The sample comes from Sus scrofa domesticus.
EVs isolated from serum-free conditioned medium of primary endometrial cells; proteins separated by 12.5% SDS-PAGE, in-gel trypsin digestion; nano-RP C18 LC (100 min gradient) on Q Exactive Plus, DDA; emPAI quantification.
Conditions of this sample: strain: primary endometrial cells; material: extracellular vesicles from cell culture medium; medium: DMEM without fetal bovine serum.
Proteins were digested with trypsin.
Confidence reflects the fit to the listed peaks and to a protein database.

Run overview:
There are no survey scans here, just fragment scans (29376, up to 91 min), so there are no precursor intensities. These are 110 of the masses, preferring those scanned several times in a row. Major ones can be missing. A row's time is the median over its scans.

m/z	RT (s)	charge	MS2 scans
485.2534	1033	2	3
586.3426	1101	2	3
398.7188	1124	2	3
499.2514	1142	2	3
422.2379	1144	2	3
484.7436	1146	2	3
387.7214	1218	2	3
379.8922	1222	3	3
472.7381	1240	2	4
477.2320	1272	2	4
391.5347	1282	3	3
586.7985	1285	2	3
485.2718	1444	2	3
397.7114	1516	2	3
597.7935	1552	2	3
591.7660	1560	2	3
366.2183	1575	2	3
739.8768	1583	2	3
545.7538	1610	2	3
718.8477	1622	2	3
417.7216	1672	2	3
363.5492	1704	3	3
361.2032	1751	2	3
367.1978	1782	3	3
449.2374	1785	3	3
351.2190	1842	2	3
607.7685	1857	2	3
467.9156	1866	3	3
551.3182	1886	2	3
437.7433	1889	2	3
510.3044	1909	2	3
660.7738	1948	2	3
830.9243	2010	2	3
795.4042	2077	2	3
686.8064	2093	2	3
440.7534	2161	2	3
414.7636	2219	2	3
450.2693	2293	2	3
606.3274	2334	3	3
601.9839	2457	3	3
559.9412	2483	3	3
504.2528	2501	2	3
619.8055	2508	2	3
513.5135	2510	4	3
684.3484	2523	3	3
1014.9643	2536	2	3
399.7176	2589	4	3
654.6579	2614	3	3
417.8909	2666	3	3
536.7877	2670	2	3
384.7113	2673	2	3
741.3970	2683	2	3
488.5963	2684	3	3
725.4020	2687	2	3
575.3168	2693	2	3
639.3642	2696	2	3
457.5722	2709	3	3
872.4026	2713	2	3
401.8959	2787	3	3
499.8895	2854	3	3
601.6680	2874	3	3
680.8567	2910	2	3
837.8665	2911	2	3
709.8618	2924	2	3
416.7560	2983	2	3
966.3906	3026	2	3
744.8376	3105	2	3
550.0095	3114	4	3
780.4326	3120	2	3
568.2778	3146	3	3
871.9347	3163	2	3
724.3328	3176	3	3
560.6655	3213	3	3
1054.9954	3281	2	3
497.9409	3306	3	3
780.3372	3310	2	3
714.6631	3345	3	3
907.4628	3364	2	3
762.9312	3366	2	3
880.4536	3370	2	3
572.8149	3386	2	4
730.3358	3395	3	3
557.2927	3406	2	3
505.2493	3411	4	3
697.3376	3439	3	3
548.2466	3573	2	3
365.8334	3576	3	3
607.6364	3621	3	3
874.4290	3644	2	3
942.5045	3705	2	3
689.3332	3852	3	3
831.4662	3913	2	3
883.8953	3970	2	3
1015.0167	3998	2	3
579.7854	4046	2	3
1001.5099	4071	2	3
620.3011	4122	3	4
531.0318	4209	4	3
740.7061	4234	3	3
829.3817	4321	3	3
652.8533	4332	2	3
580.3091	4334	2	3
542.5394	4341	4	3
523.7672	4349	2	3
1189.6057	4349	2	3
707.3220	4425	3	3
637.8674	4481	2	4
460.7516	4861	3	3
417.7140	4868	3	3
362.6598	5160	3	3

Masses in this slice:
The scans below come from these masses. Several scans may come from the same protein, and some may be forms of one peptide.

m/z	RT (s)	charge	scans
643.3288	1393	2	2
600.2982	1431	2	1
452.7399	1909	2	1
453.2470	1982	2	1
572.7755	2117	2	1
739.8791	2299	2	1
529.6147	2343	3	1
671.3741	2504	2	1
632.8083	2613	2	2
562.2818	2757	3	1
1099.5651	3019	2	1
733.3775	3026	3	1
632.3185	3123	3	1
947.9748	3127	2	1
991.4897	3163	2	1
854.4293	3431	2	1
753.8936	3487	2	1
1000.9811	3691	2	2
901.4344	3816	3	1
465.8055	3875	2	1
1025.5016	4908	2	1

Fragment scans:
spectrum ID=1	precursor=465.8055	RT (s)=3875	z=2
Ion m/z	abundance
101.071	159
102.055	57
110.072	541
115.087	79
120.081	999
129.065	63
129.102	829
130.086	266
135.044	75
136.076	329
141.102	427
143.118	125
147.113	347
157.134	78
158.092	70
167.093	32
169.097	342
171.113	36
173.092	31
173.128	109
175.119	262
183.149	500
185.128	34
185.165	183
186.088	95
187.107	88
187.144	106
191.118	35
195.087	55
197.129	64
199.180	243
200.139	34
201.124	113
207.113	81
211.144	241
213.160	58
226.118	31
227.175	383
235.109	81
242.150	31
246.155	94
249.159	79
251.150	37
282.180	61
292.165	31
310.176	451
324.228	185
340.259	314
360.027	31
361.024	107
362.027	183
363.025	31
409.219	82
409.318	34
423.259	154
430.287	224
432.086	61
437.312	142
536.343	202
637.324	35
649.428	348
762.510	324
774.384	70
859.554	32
First choice: APLLLIYK (0.99)
Assignments: y1-18 (129.102), y1-17 (130.086), Imm-Y (136.076), a2 (141.102), y1 (147.113), b2 (169.097), b3 (282.180), y2-18 (292.165), y2 (310.176), int. PLL (324.228), int. LLL (340.259), y3 (423.259), y7^2+ (430.287), int. PLLL (437.312), y4 (536.343), y5 (649.428), y6 (762.510)

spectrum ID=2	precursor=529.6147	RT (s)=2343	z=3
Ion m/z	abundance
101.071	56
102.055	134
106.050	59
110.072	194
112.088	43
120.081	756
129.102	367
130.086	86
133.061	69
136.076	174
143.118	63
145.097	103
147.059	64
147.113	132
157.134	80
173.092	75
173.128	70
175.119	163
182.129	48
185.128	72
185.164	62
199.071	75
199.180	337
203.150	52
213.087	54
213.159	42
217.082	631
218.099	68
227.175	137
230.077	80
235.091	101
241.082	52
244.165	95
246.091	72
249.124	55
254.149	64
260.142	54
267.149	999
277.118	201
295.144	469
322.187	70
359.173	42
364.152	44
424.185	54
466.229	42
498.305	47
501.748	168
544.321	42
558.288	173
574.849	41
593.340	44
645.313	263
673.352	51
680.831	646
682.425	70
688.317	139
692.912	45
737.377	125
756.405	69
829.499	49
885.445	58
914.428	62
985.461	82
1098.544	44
First choice: LLAC[+71.0371]IASRPGQC[+71.0371]GR (0.90)
Assignments: Imm-Q (101.071), Imm-R-17 (112.088), y1 (175.119), a2 (199.180), b2 (227.175), int. LAC[+71.0371] (359.173), y8^2+ (466.229), y9^2+ (501.748), y10^2+ (558.288), y11^2+ (645.313), y12^2+ (680.831), y6 (688.317), y13^2+ (737.377), y8-17 (914.428), y9-17 (985.461), y10-17 (1098.544)

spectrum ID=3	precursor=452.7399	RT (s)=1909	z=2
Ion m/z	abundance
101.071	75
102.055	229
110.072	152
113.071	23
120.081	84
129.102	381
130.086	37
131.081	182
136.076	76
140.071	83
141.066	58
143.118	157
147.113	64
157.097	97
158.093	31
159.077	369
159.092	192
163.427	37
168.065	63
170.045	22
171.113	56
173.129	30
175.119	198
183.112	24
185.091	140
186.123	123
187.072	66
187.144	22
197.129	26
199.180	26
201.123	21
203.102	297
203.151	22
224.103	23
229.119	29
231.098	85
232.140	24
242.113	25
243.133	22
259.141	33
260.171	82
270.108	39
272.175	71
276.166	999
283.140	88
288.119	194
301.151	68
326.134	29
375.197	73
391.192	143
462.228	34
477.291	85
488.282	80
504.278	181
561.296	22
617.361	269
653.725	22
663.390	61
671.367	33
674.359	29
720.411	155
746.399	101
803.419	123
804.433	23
First choice: TGELLDTR (0.99)
Assignments: Imm-E (102.055), a2 (131.081), b2-18 (141.066), y1-17 (158.093), b2 (159.077), y1 (175.119), int. GE (187.072), int. LD-28 (201.123), int. LD (229.119), int. EL (243.133), y2-17 (259.141), b3-18 (270.108), y2 (276.166), b3 (288.119), y3 (391.192), y4 (504.278), y5 (617.361), y6 (746.399), y7 (803.419)

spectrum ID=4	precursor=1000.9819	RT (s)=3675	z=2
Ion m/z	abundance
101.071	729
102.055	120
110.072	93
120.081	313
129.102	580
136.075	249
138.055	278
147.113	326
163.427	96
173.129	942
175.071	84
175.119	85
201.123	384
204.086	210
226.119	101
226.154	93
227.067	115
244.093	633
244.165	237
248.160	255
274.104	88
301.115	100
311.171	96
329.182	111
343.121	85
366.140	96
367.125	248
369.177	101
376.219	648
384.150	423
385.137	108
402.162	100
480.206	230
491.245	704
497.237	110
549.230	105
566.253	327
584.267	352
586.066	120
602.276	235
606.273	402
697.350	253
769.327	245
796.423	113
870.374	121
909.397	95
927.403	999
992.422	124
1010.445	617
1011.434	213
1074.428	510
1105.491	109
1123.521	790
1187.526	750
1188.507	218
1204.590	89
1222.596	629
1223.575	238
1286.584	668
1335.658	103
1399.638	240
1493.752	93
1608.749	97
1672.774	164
First choice: SIQDGTIVLM(+15.99)GTYDDGATK (0.99)
Assignments: Imm-Q (101.071), y1-18 (129.102), Imm-Y (136.075), y1 (147.113), a2 (173.129), b2 (201.123), int. QD (244.093), y2 (248.160), int. DGT (274.104), int. QDG (301.115), b3-18 (311.171), b3 (329.182), y4 (376.219), int. QDGT (402.162), y5 (491.245), b6-18 (584.267), b6 (602.276), y6 (606.273), b7-18 (697.350), y7 (769.327), b8-18 (796.423), y8 (870.374), y9-18 (909.397), y9 (927.403), y10-64 (1010.445), y10 (1074.428), y11-64 (1123.521), y11 (1187.526), y12-64 (1222.596), y12 (1286.584), y15-64 (1493.752), y16 (1672.774)

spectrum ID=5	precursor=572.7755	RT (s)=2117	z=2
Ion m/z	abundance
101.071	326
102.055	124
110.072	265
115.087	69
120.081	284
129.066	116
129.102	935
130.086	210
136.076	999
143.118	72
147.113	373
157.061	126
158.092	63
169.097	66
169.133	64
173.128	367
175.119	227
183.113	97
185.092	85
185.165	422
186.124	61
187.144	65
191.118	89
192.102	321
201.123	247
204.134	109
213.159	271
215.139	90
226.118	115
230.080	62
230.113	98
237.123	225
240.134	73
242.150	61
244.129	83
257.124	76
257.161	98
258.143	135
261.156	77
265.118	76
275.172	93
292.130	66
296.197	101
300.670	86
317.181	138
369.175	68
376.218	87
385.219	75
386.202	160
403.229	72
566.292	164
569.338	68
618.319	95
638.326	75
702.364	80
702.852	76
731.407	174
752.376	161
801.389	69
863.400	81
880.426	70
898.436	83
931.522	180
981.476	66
First choice: YTQWYQQK (0.99)
Assignments: Imm-Q (101.071), y1-18 (129.102), y1-17 (130.086), Imm-Y (136.076), y1 (147.113), a2 (237.123), y2-18 (257.161), y2-17 (258.143), b2 (265.118), y2 (275.172), y3-18 (385.219), y3-17 (386.202), y3 (403.229), y4 (566.292), y5 (752.376), y6-17 (863.400), y6 (880.426), y7 (981.476)

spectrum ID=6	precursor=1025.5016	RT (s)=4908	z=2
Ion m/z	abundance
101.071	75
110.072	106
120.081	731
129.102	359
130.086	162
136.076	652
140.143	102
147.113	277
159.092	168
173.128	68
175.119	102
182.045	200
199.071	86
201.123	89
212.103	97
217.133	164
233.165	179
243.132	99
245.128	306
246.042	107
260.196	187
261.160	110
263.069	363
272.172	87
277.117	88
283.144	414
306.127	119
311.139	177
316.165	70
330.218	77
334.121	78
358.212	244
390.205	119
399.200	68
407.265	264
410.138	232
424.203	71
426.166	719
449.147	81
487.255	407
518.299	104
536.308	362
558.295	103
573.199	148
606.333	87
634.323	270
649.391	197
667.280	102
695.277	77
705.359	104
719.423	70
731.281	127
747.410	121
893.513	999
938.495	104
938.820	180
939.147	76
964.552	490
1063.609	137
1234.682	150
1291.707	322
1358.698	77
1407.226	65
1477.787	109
First choice: YFDM(+15.99)WGGNVAPFIEFLK (0.90)
Assignments: Imm-F (120.081), y1-18 (129.102), y1-17 (130.086), Imm-Y (136.076), y1 (147.113), Imm-W (159.092), int. PF-28 (217.133), int. FI-28 (233.165), int. IE (243.132), int. PF (245.128), y2 (260.196), int. FI (261.160), int. DM(+15.99) (263.069), int. EF (277.117), a2 (283.144), int. M(+15.99)W-28 (306.127), b2 (311.139), int. APF (316.165), int. M(+15.99)W (334.121), int. PFI (358.212), int. FIE (390.205), y3 (407.265), int. FDM(+15.99) (410.138), b3 (426.166), int. DM(+15.99)W (449.147), int. PFIE (487.255), y4-18 (518.299), y4 (536.308), b4 (573.199), int. PFIEF (634.323), y5 (649.391), b5-64 (695.277), int. PFIEFL (747.410), y7 (893.513), y8 (964.552), y9 (1063.609), y11 (1234.682), y12 (1291.707), y13 (1477.787)

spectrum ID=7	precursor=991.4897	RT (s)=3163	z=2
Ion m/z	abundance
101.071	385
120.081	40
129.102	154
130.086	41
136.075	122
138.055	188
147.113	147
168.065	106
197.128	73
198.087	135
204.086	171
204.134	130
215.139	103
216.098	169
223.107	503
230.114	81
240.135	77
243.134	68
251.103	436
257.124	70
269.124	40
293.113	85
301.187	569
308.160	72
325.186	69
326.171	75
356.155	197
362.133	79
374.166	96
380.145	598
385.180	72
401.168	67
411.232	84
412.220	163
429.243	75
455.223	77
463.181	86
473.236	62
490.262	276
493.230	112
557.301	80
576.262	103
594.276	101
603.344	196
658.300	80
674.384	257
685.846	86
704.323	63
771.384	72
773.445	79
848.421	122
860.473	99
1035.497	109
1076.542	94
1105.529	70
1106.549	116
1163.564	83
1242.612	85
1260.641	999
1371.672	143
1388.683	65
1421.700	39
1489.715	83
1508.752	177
First choice: SYELTQPSSESVALGNTAK (0.99)
Assignments: Imm-Q (101.071), y1-18 (129.102), y1-17 (130.086), Imm-Y (136.075), y1 (147.113), int. LT-18 (197.128), int. NT-18 (198.087), int. LT (215.139), int. NT (216.098), a2 (223.107), int. TQ (230.114), int. EL (243.134), b2 (251.103), int. YE (293.113), y3-18 (301.187), b3-18 (362.133), b3 (380.145), int. PSSE (401.168), y5-17 (473.236), y5 (490.262), b4 (493.230), b5-18 (576.262), b5 (594.276), y6 (603.344), y7 (674.384), y14-18^2+ (685.846), b6-18 (704.323), y8 (773.445), y9 (860.473), y11 (1076.542), y13 (1260.641), y14-17 (1371.672), y14 (1388.683)

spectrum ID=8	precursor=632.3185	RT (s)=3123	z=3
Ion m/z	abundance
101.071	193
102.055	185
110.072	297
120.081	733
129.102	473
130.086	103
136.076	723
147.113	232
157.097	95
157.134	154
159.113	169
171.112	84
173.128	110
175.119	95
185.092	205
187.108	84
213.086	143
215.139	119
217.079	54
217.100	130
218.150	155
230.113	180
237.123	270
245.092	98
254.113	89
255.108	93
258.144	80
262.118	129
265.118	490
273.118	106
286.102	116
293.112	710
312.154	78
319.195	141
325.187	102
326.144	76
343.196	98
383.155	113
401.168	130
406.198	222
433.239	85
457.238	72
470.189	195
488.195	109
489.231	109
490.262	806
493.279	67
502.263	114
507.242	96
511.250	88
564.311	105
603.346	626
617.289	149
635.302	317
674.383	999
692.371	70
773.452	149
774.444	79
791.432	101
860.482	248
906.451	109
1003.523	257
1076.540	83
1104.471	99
Against scan 7, the neutral mass is about 87.03 Da lighter. Shared peaks include that scan's y1, y5, y6, y7, y8 and y9. Moved by the same mass: scan 7's b3 to 293.112 (b2 here), b4 to 406.198 (b3 here), b5 to 507.242 (b4 here).
First choice: YELTQPSSESVALGNTAK (0.99)
Assignments: Imm-Q (101.071), Imm-E (102.055), y1-18 (129.102), y1-17 (130.086), Imm-Y (136.076), y1 (147.113), int. PS-28 (157.097), int. SV-28 (159.113), int. VA (171.112), int. PS (185.092), int. SV (187.108), int. LT (215.139), y2 (218.150), int. TQ (230.113), y5-17^2+ (237.123), int. GNT-18 (255.108), int. SVA (258.144), a2 (265.118), int. GNT (273.118), b2 (293.112), y3 (319.195), int. LTQ-18 (325.187), int. LTQ (343.196), int. PSSE (401.168), b3 (406.198), y4 (433.239), int. PSSES (488.195), b4-18 (489.231), y5 (490.262), b4 (507.242), y6 (603.346), b5-18 (617.289), b5 (635.302), y7 (674.383), y8 (773.452), y9 (860.482), b10-18 (1104.471)

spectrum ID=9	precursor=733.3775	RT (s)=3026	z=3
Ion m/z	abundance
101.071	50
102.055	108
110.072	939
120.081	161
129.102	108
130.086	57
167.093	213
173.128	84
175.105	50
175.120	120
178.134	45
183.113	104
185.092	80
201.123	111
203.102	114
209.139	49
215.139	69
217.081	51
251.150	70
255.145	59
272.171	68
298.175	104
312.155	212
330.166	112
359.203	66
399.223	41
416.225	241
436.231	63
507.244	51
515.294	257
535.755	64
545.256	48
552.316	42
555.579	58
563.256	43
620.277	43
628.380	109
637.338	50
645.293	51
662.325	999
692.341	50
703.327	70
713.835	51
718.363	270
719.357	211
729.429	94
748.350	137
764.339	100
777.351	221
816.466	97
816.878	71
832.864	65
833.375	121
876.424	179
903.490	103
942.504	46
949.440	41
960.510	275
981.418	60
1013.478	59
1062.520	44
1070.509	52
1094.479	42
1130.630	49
First choice: TTITTTTSSSSGLGSSTIVGSPR (0.99)
Assignments: a2 (175.105), y1 (175.120), b2-18 (185.092), b2 (203.102), y2-17 (255.145), y2 (272.171), b3-18 (298.175), y3 (359.203), b4-18 (399.223), y4 (416.225), y5 (515.294), y6 (628.380), y7 (729.429), y8 (816.466), b9-18 (876.424), y9 (903.490), y10-18 (942.504), y10 (960.510), y12 (1130.630)

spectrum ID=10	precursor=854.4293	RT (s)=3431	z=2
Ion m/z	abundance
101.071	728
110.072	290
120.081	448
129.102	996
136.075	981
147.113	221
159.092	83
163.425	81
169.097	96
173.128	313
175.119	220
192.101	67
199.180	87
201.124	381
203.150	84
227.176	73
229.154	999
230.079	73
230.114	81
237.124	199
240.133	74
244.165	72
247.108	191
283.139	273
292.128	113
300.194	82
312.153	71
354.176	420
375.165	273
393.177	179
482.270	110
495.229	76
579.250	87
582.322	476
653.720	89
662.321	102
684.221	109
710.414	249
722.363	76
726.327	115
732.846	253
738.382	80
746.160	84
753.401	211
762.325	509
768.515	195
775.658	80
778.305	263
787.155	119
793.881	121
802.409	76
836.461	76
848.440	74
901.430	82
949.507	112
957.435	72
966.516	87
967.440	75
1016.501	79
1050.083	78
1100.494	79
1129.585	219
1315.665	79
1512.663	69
Against scan 5, the neutral mass is about 563.31 Da heavier. Moved by the same mass: scan 5's y1 to 710.414 (y7 here), y3 to 966.516 (y9 here), y4 to 1129.585 (y10 here), y5 to 1315.665 (y11 here).
First choice: YTQWYQQKPGQAPL (0.99)
Assignments: Imm-Q (101.071), Imm-Y (136.075), Imm-W (159.092), y2 (229.154), a2 (237.124), b2-18 (247.108), int. PGQ (283.139), y3 (300.194), int. PGQA (354.176), b3-18 (375.165), b3 (393.177), int. QQKP (482.270), b4 (579.250), y6 (582.322), y7 (710.414), y12^2+ (722.363), y9-17 (949.507), y9 (966.516), y10 (1129.585), y11 (1315.665)

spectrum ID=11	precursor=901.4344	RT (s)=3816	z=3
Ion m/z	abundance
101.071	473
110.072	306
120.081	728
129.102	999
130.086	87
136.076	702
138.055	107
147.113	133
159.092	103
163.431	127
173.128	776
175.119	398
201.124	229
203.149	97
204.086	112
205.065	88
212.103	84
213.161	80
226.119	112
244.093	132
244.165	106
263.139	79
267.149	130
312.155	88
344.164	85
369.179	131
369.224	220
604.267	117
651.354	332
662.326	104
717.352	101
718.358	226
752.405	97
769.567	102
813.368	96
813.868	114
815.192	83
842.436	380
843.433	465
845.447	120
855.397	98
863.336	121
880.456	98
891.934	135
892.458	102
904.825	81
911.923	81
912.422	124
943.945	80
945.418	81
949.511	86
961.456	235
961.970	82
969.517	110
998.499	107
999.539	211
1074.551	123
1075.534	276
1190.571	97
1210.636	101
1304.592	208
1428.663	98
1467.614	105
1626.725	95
First choice: SIQDGTIVLM(+15.99)GTYDDGATKLNDEAR picked at isotope +3 (0.60); SIQ(+0.98)DGTIVLM(+15.99)GTYDDGATKLNDEAR picked at isotope +2 (0.25)
The extra dalton could be deamidation or an isotope peak.
Assignments, taking the likeliest candidate: Imm-Q (101.071), Imm-Y (136.076), a2 (173.128), y1 (175.119), b2 (201.124), int. DGA (244.093), b3-17 (312.155), y5 (604.267), y6 (717.352), y6 isotope (718.358), y15^2+ (813.368), y15^2+ isotope (813.868), y7 (845.447), b10 (1074.551), y12 (1304.592)

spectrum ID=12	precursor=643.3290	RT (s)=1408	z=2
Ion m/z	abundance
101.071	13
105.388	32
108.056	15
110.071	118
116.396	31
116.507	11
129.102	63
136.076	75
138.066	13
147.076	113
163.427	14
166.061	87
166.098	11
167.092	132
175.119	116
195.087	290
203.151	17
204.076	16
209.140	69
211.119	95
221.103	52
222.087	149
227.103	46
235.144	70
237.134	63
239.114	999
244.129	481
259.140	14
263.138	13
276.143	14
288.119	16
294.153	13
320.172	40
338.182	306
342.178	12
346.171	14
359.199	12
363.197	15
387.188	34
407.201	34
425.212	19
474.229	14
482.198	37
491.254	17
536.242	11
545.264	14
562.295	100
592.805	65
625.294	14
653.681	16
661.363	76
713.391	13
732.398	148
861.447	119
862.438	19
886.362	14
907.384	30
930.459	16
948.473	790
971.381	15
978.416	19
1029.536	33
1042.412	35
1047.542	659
First choice: THVSEAVAQSTR (0.99)
Assignments: Imm-Q (101.071), Imm-H (110.071), y1 (175.119), int. HV-28 (209.140), a2 (211.119), b2-18 (221.103), int. HV (237.134), b2 (239.114), y2-17 (259.140), int. SEA (288.119), b3-18 (320.172), b3 (338.182), y3-17 (346.171), y3 (363.197), int. VSEA (387.188), b4-18 (407.201), b4 (425.212), y4-17 (474.229), y4 (491.254), b5-18 (536.242), y5-17 (545.264), y5 (562.295), y11^2+ (592.805), b6 (625.294), y6 (661.363), y7 (732.398), y8 (861.447), y9-18 (930.459), y9 (948.473), y10-18 (1029.536), y10 (1047.542)

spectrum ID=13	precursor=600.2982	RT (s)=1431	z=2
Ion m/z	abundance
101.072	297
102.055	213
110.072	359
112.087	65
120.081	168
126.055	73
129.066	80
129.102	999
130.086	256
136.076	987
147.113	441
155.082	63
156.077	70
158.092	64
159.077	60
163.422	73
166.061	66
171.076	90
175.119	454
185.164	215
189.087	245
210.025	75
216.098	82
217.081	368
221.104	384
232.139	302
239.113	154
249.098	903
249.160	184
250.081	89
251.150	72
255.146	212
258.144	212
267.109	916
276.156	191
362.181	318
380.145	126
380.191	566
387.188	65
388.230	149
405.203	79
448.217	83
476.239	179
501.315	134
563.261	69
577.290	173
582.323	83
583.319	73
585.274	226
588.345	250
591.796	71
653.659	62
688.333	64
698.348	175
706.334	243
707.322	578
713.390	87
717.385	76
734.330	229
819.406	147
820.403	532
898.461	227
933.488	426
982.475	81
First choice: EHLLGSSAEEK (0.99)
Assignments: a1 (102.055), Imm-H (110.072), y1-18 (129.102), y1-17 (130.086), y1 (147.113), int. SA (159.077), a2 (239.113), b2-18 (249.098), int. HL (251.150), y2-18 (258.144), b2 (267.109), y2 (276.156), b3-18 (362.181), b3 (380.191), y3-18 (387.188), y3 (405.203), y4 (476.239), y5 (563.261), precursor-17^2+ (591.796), y7 (707.322), y8 (820.403), y9 (933.488)

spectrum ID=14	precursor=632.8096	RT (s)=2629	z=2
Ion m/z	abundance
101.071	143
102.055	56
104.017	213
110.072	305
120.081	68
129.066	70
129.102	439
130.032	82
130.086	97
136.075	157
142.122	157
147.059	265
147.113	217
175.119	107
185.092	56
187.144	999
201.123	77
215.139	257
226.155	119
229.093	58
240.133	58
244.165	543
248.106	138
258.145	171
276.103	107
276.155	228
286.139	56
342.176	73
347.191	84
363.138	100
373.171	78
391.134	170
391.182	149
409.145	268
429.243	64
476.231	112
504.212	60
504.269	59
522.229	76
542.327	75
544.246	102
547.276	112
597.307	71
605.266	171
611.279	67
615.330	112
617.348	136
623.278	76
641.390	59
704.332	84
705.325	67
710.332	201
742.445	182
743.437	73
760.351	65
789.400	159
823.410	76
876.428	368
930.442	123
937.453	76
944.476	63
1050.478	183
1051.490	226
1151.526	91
First choice: ITC[+71.0371]SGDLLDEK (0.90)
Assignments: Imm-E (102.055), y1-18 (129.102), y1-17 (130.086), y1 (147.113), a2 (187.144), b2 (215.139), y2-18 (258.145), y2 (276.155), int. GDL (286.139), y3-18 (373.171), y3 (391.182), y4 (504.269), y5 (617.348), y7 (789.400), y8 (876.428), y9 (1050.478), y9 isotope (1051.490), y10 (1151.526)

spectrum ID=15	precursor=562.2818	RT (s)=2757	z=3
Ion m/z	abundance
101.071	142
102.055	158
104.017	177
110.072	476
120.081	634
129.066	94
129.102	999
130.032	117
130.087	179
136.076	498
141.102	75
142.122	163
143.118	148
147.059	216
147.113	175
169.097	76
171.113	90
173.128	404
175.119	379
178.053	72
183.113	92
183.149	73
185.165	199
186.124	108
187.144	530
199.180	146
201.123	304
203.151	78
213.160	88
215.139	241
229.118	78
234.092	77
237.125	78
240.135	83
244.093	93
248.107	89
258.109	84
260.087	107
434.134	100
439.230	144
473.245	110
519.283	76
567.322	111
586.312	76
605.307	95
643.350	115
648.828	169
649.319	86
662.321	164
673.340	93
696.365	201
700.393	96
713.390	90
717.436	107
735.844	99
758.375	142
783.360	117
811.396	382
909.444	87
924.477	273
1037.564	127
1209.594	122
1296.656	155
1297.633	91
Relative to scan 14, this peptide measures about 420.22 Da heavier. Recurring here: that scan's b2. Shifted by that mass: that scan's y1 to 567.322 (y4 here), y2 to 696.365 (y5 here), y3 to 811.396 (y6 here), y4 to 924.477 (y7 here), y5 to 1037.564 (y8 here).
First choice: ITC[+71.0371]SGDLLDEKYTR (0.90)
Assignments: Imm-E (102.055), Imm-Y (136.076), y1 (175.119), a2 (187.144), b2 (215.139), int. SGD (260.087), int. C[+71.0371]SGD (434.134), y3 (439.230), y8^2+ (519.283), y4 (567.322), y10^2+ (605.307), y11^2+ (648.828), y5 (696.365), y12^2+ (735.844), y6 (811.396), y7 (924.477), y8 (1037.564), y10 (1209.594), y11 (1296.656)

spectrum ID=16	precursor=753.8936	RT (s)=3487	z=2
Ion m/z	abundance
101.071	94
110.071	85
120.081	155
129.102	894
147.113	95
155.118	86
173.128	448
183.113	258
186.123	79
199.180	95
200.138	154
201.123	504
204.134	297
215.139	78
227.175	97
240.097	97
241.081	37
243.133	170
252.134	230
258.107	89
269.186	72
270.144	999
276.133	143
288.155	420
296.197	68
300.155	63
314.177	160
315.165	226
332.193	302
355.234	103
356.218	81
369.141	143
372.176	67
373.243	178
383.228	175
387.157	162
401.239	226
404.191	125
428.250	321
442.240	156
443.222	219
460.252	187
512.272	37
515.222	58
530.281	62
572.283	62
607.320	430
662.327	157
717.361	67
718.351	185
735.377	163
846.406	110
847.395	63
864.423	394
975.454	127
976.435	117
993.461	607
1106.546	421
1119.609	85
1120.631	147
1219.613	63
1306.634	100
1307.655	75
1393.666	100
First choice: ISSLLEEQFQQGK (0.99)
Assignments: Imm-Q (101.071), Imm-F (120.081), y1-18 (129.102), y1 (147.113), a2 (173.128), b2-18 (183.113), y2-18 (186.123), int. LL-28 (199.180), b2 (201.123), y2 (204.134), int. LE-28 (215.139), int. LL (227.175), int. EQ-18 (240.097), int. LE (243.133), int. EQ (258.107), b3-18 (270.144), int. QF (276.133), b3 (288.155), y3-17 (315.165), y3 (332.193), int. LLE (356.218), int. LEE (372.176), a4 (373.243), b4-18 (383.228), b4 (401.239), int. QFQ (404.191), y4-18 (442.240), y4-17 (443.222), y4 (460.252), y5 (607.320), y6-17 (718.351), y6 (735.377), y7-18 (846.406), y7-17 (847.395), y7 (864.423), y8-18 (975.454), y8-17 (976.435), y8 (993.461), y9 (1106.546)

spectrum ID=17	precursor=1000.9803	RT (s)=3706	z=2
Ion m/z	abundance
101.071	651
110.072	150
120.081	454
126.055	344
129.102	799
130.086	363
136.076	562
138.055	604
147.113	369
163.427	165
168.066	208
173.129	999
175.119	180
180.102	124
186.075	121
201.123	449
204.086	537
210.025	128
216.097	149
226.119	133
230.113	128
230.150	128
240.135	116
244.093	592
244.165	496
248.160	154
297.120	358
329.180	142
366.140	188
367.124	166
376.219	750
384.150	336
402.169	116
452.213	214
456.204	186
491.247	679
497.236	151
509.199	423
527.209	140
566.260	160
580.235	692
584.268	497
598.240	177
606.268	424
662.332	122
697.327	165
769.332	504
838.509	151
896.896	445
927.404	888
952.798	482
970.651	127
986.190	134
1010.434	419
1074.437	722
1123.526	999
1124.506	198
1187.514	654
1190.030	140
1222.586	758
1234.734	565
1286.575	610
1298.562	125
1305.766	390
The same precursor as scan 4. The peaks in common include scan 4's y4, y5, y6, y7, y9, y10, y11 and y12.
First choice: SIQDGTIVLM(+15.99)GTYDDGATK (0.99)
Assignments: Imm-Q (101.071), y1-18 (129.102), y1-17 (130.086), Imm-Y (136.076), y1 (147.113), a2 (173.129), b2 (201.123), int. GAT (230.113), y2-18 (230.150), int. DGA (244.093), y2 (248.160), b3 (329.180), y4 (376.219), y5 (491.247), b6-18 (584.268), y6 (606.268), y7 (769.332), y9 (927.404), y10-64 (1010.434), y10 (1074.437), y11-64 (1123.526), y11 (1187.514), y12-64 (1222.586), y12 (1286.575)

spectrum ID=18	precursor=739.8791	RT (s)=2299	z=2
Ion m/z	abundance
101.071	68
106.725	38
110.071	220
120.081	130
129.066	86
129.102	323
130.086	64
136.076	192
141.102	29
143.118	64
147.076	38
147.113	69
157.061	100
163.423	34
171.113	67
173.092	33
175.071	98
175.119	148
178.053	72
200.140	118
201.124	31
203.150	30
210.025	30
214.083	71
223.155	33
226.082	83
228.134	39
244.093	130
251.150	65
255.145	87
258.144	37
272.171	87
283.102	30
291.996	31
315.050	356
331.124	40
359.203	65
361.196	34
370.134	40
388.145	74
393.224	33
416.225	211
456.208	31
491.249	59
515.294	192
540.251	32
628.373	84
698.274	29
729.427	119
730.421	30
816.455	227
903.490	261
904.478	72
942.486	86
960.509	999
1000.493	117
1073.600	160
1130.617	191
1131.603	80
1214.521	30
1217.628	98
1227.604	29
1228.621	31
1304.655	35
Compared with scan 9, the neutral mass is about 719.37 Da lighter. Shared peaks include scan 9's y4, y5, y6, y7, y8, y9, y10 and y12.
First choice: SSSSGLGSSTIVGSPR (0.99)
Assignments: int. GL-28 (143.118), a2 (147.076), b2-18 (157.061), int. GL (171.113), b2 (175.071), y1 (175.119), int. GLG (228.134), b3-18 (244.093), y2-17 (255.145), int. SGL (258.144), y2 (272.171), b4-18 (331.124), y3 (359.203), b5-18 (388.145), y4 (416.225), y5 (515.294), y6 (628.373), y7 (729.427), y8 (816.455), y9 (903.490), y10 (960.509), y11 (1073.600), y12 (1130.617)

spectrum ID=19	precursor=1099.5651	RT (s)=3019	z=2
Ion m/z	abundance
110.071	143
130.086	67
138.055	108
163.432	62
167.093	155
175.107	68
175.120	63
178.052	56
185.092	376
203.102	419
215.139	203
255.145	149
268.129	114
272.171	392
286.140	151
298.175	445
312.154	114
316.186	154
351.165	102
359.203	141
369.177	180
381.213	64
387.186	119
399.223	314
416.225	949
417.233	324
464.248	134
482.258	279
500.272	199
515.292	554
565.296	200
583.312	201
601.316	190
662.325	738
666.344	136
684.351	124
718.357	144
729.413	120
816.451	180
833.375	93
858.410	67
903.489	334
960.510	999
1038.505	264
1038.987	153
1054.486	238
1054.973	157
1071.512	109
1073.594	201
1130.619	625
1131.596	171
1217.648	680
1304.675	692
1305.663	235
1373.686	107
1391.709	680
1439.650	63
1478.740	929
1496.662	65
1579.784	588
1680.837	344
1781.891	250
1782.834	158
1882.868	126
The same neutral mass as scan 9, at another charge and at about the same time. Shared peaks include that scan's y2, y3, y4, y5, y8, y9, y10 and y12.
First choice: TTITTTTSSSSGLGSSTIVGSPR (0.99)
Assignments: a2 (175.107), y1 (175.120), b2-18 (185.092), b2 (203.102), int. TI (215.139), y2-17 (255.145), y2 (272.171), b3-18 (298.175), b3 (316.186), y3 (359.203), b4-18 (399.223), y4 (416.225), b4 (417.233), b5-18 (500.272), y5 (515.292), b6-18 (601.316), y8 (816.451), y9 (903.489), y10 (960.510), y11 (1073.594), y12 (1130.619), y13 (1217.648), y14 (1304.675), y15 (1391.709), y16 (1478.740), y17 (1579.784), y18 (1680.837), y19 (1781.891)

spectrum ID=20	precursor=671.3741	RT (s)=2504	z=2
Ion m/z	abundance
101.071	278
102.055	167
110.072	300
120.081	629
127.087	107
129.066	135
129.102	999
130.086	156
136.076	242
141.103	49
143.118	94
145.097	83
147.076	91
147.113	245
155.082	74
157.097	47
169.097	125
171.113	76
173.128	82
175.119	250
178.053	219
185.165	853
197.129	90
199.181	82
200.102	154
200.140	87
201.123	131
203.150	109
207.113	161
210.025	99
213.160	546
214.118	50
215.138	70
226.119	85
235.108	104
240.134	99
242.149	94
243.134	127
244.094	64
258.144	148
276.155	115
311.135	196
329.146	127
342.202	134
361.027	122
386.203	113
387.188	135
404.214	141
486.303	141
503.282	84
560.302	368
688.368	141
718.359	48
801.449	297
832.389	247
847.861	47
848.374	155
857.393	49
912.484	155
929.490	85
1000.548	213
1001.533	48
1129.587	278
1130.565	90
First choice: VLEAQLQGVQEK (0.99)
Assignments: Imm-Q (101.071), Imm-E (102.055), y1-18 (129.102), y1-17 (130.086), y1 (147.113), a2 (185.165), b2 (213.160), y2-18 (258.144), y2 (276.155), int. EAQ-18 (311.135), int. EAQ (329.146), b3 (342.202), y3-18 (386.203), y3-17 (387.188), y3 (404.214), y4 (503.282), y5 (560.302), y6 (688.368), y7 (801.449), y8-17 (912.484), y9 (1000.548), y10 (1129.587)

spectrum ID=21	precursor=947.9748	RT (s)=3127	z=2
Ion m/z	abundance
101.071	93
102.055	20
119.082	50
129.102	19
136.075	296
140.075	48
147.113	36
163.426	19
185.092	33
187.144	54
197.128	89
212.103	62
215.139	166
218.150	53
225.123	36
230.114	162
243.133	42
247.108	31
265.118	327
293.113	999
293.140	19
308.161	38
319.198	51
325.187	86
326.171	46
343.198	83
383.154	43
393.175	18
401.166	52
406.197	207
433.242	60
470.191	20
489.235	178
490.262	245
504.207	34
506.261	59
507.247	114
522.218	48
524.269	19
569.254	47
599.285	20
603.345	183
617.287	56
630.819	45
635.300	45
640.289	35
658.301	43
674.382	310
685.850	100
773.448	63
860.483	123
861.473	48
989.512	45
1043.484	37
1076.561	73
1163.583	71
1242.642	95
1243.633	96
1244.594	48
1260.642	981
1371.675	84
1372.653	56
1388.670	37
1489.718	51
The same neutral mass as scan 8, in a different charge state and at about the same time. Recurring here: scan 8's y2, y3, y4, y5, y6, y7, y8 and y9.
First choice: YELTQPSSESVALGNTAK (0.99)
Assignments: Imm-Q (101.071), Imm-E (102.055), y1-18 (129.102), Imm-Y (136.075), y1 (147.113), int. PS (185.092), int. LT-28 (187.144), int. LT-18 (197.128), int. TQ-18 (212.103), int. LT (215.139), y2 (218.150), int. EL-18 (225.123), int. TQ (230.114), int. EL (243.133), a2 (265.118), b2 (293.113), y3 (319.198), int. LTQ-18 (325.187), int. LTQ (343.198), int. PSSE (401.166), b3 (406.197), y4 (433.242), b4-18 (489.235), y5 (490.262), b4 (507.247), y6 (603.345), b5-18 (617.287), y13^2+ (630.819), b5 (635.300), y7 (674.382), y14-18^2+ (685.850), y8 (773.448), y9 (860.483), y11 (1076.561), y12 (1163.583), y13-18 (1242.642), y13 (1260.642), y14-17 (1371.675), b13-17 (1388.670)

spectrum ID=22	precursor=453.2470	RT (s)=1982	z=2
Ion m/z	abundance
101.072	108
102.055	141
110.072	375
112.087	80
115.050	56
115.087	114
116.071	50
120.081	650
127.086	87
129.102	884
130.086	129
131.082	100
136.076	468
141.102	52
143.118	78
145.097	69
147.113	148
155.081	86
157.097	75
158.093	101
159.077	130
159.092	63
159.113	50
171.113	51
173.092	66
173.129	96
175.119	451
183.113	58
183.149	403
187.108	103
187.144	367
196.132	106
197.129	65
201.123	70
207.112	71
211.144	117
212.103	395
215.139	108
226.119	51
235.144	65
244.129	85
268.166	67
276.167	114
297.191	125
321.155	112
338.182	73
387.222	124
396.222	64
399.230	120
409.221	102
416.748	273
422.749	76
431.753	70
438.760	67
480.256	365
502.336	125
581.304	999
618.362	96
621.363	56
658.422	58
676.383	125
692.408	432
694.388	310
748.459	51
First choice: GGPLTAAYR (0.99)
Assignments: Imm-R-17 (112.087), b2 (115.050), Imm-Y (136.076), y1-17 (158.093), y1 (175.119), b3 (212.103), int. TAA-18 (226.119), int. TAA (244.129), int. GPL (268.166), y2-17 (321.155), y2 (338.182), y7-18^2+ (387.222), y7^2+ (396.222), y3 (409.221), y4 (480.256), y5 (581.304), y6-18 (676.383), y6 (694.388)

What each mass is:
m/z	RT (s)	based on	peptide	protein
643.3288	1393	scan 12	THVSEAVAQSTR	a variant or close relative of TPI1
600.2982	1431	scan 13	EHLLGSSAEEK	EEF1E1
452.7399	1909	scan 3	TGELLDTR	FAM3C
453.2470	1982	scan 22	GGPLTAAYR	CA3
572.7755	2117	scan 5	YTQWYQQK	Ig-like domain-containing protein (A0A8D0UM07)
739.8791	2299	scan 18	SSSSGLGSSTIVGSPR	MYADM
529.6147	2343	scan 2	LLAC[+71.0371]IASRPGQC[+71.0371]GR	RPS8
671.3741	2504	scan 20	VLEAQLQGVQEK	UPF0764 protein C16orf89 isoform 2 (A0A287AWE0)
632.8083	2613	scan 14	ITC[+71.0371]SGDLLDEK	Ig-like domain-containing protein (A0A8D0UM07)
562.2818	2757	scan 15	ITC[+71.0371]SGDLLDEKYTR	a variant or close relative of Ig-like domain-containing protein (A0A8D0UM07)
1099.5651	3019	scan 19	TTITTTTSSSSGLGSSTIVGSPR	MYADM
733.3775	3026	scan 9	TTITTTTSSSSGLGSSTIVGSPR	MYADM
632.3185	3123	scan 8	YELTQPSSESVALGNTAK	Ig-like domain-containing protein (A0A8D0UM07)
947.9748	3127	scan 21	YELTQPSSESVALGNTAK	Ig-like domain-containing protein (A0A8D0UM07)
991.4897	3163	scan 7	SYELTQPSSESVALGNTAK	Ig-like domain-containing protein (A0A8D0UM07)
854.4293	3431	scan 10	YTQWYQQKPGQAPL	Ig-like domain-containing protein (A0A8D0UM07)
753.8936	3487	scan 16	ISSLLEEQFQQGK	RPS8
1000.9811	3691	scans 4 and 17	SIQDGTIVLM(+15.99)GTYDDGATK	FAM3C
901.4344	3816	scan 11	SIQDGTIVLM(+15.99)GTYDDGATKLNDEAR picked at isotope +3 (uncertain)	FAM3C
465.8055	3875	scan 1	APLLLIYK	Ig-like domain-containing protein (A0A8D0UM07)
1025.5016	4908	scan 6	YFDM(+15.99)WGGNVAPFIEFLK	FAM3C

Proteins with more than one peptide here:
- Scans 1, 5, 7, 8, 10, 14, 15 and 21: 7 peptides of Ig-like domain-containing protein (A0A8D0UM07) or of its close relatives.
- Scans 2 and 16: 2 peptides of 40S ribosomal protein S8 (RPS8, A0A4X1W9D1). These scans cover residues 219-245 of its 269 residues.
- Scans 3, 4, 6, 11 and 17: 4 peptides of FAM3 metabolism regulating signaling molecule C (FAM3C, A0A8D1VZS5). These scans cover residues 113-162 of its 227 residues.
- Scans 9, 18 and 19: 2 peptides of Myeloid associated differentiation marker (MYADM, A0A8D1RZD6). These scans cover residues 77-99 of its 391 residues.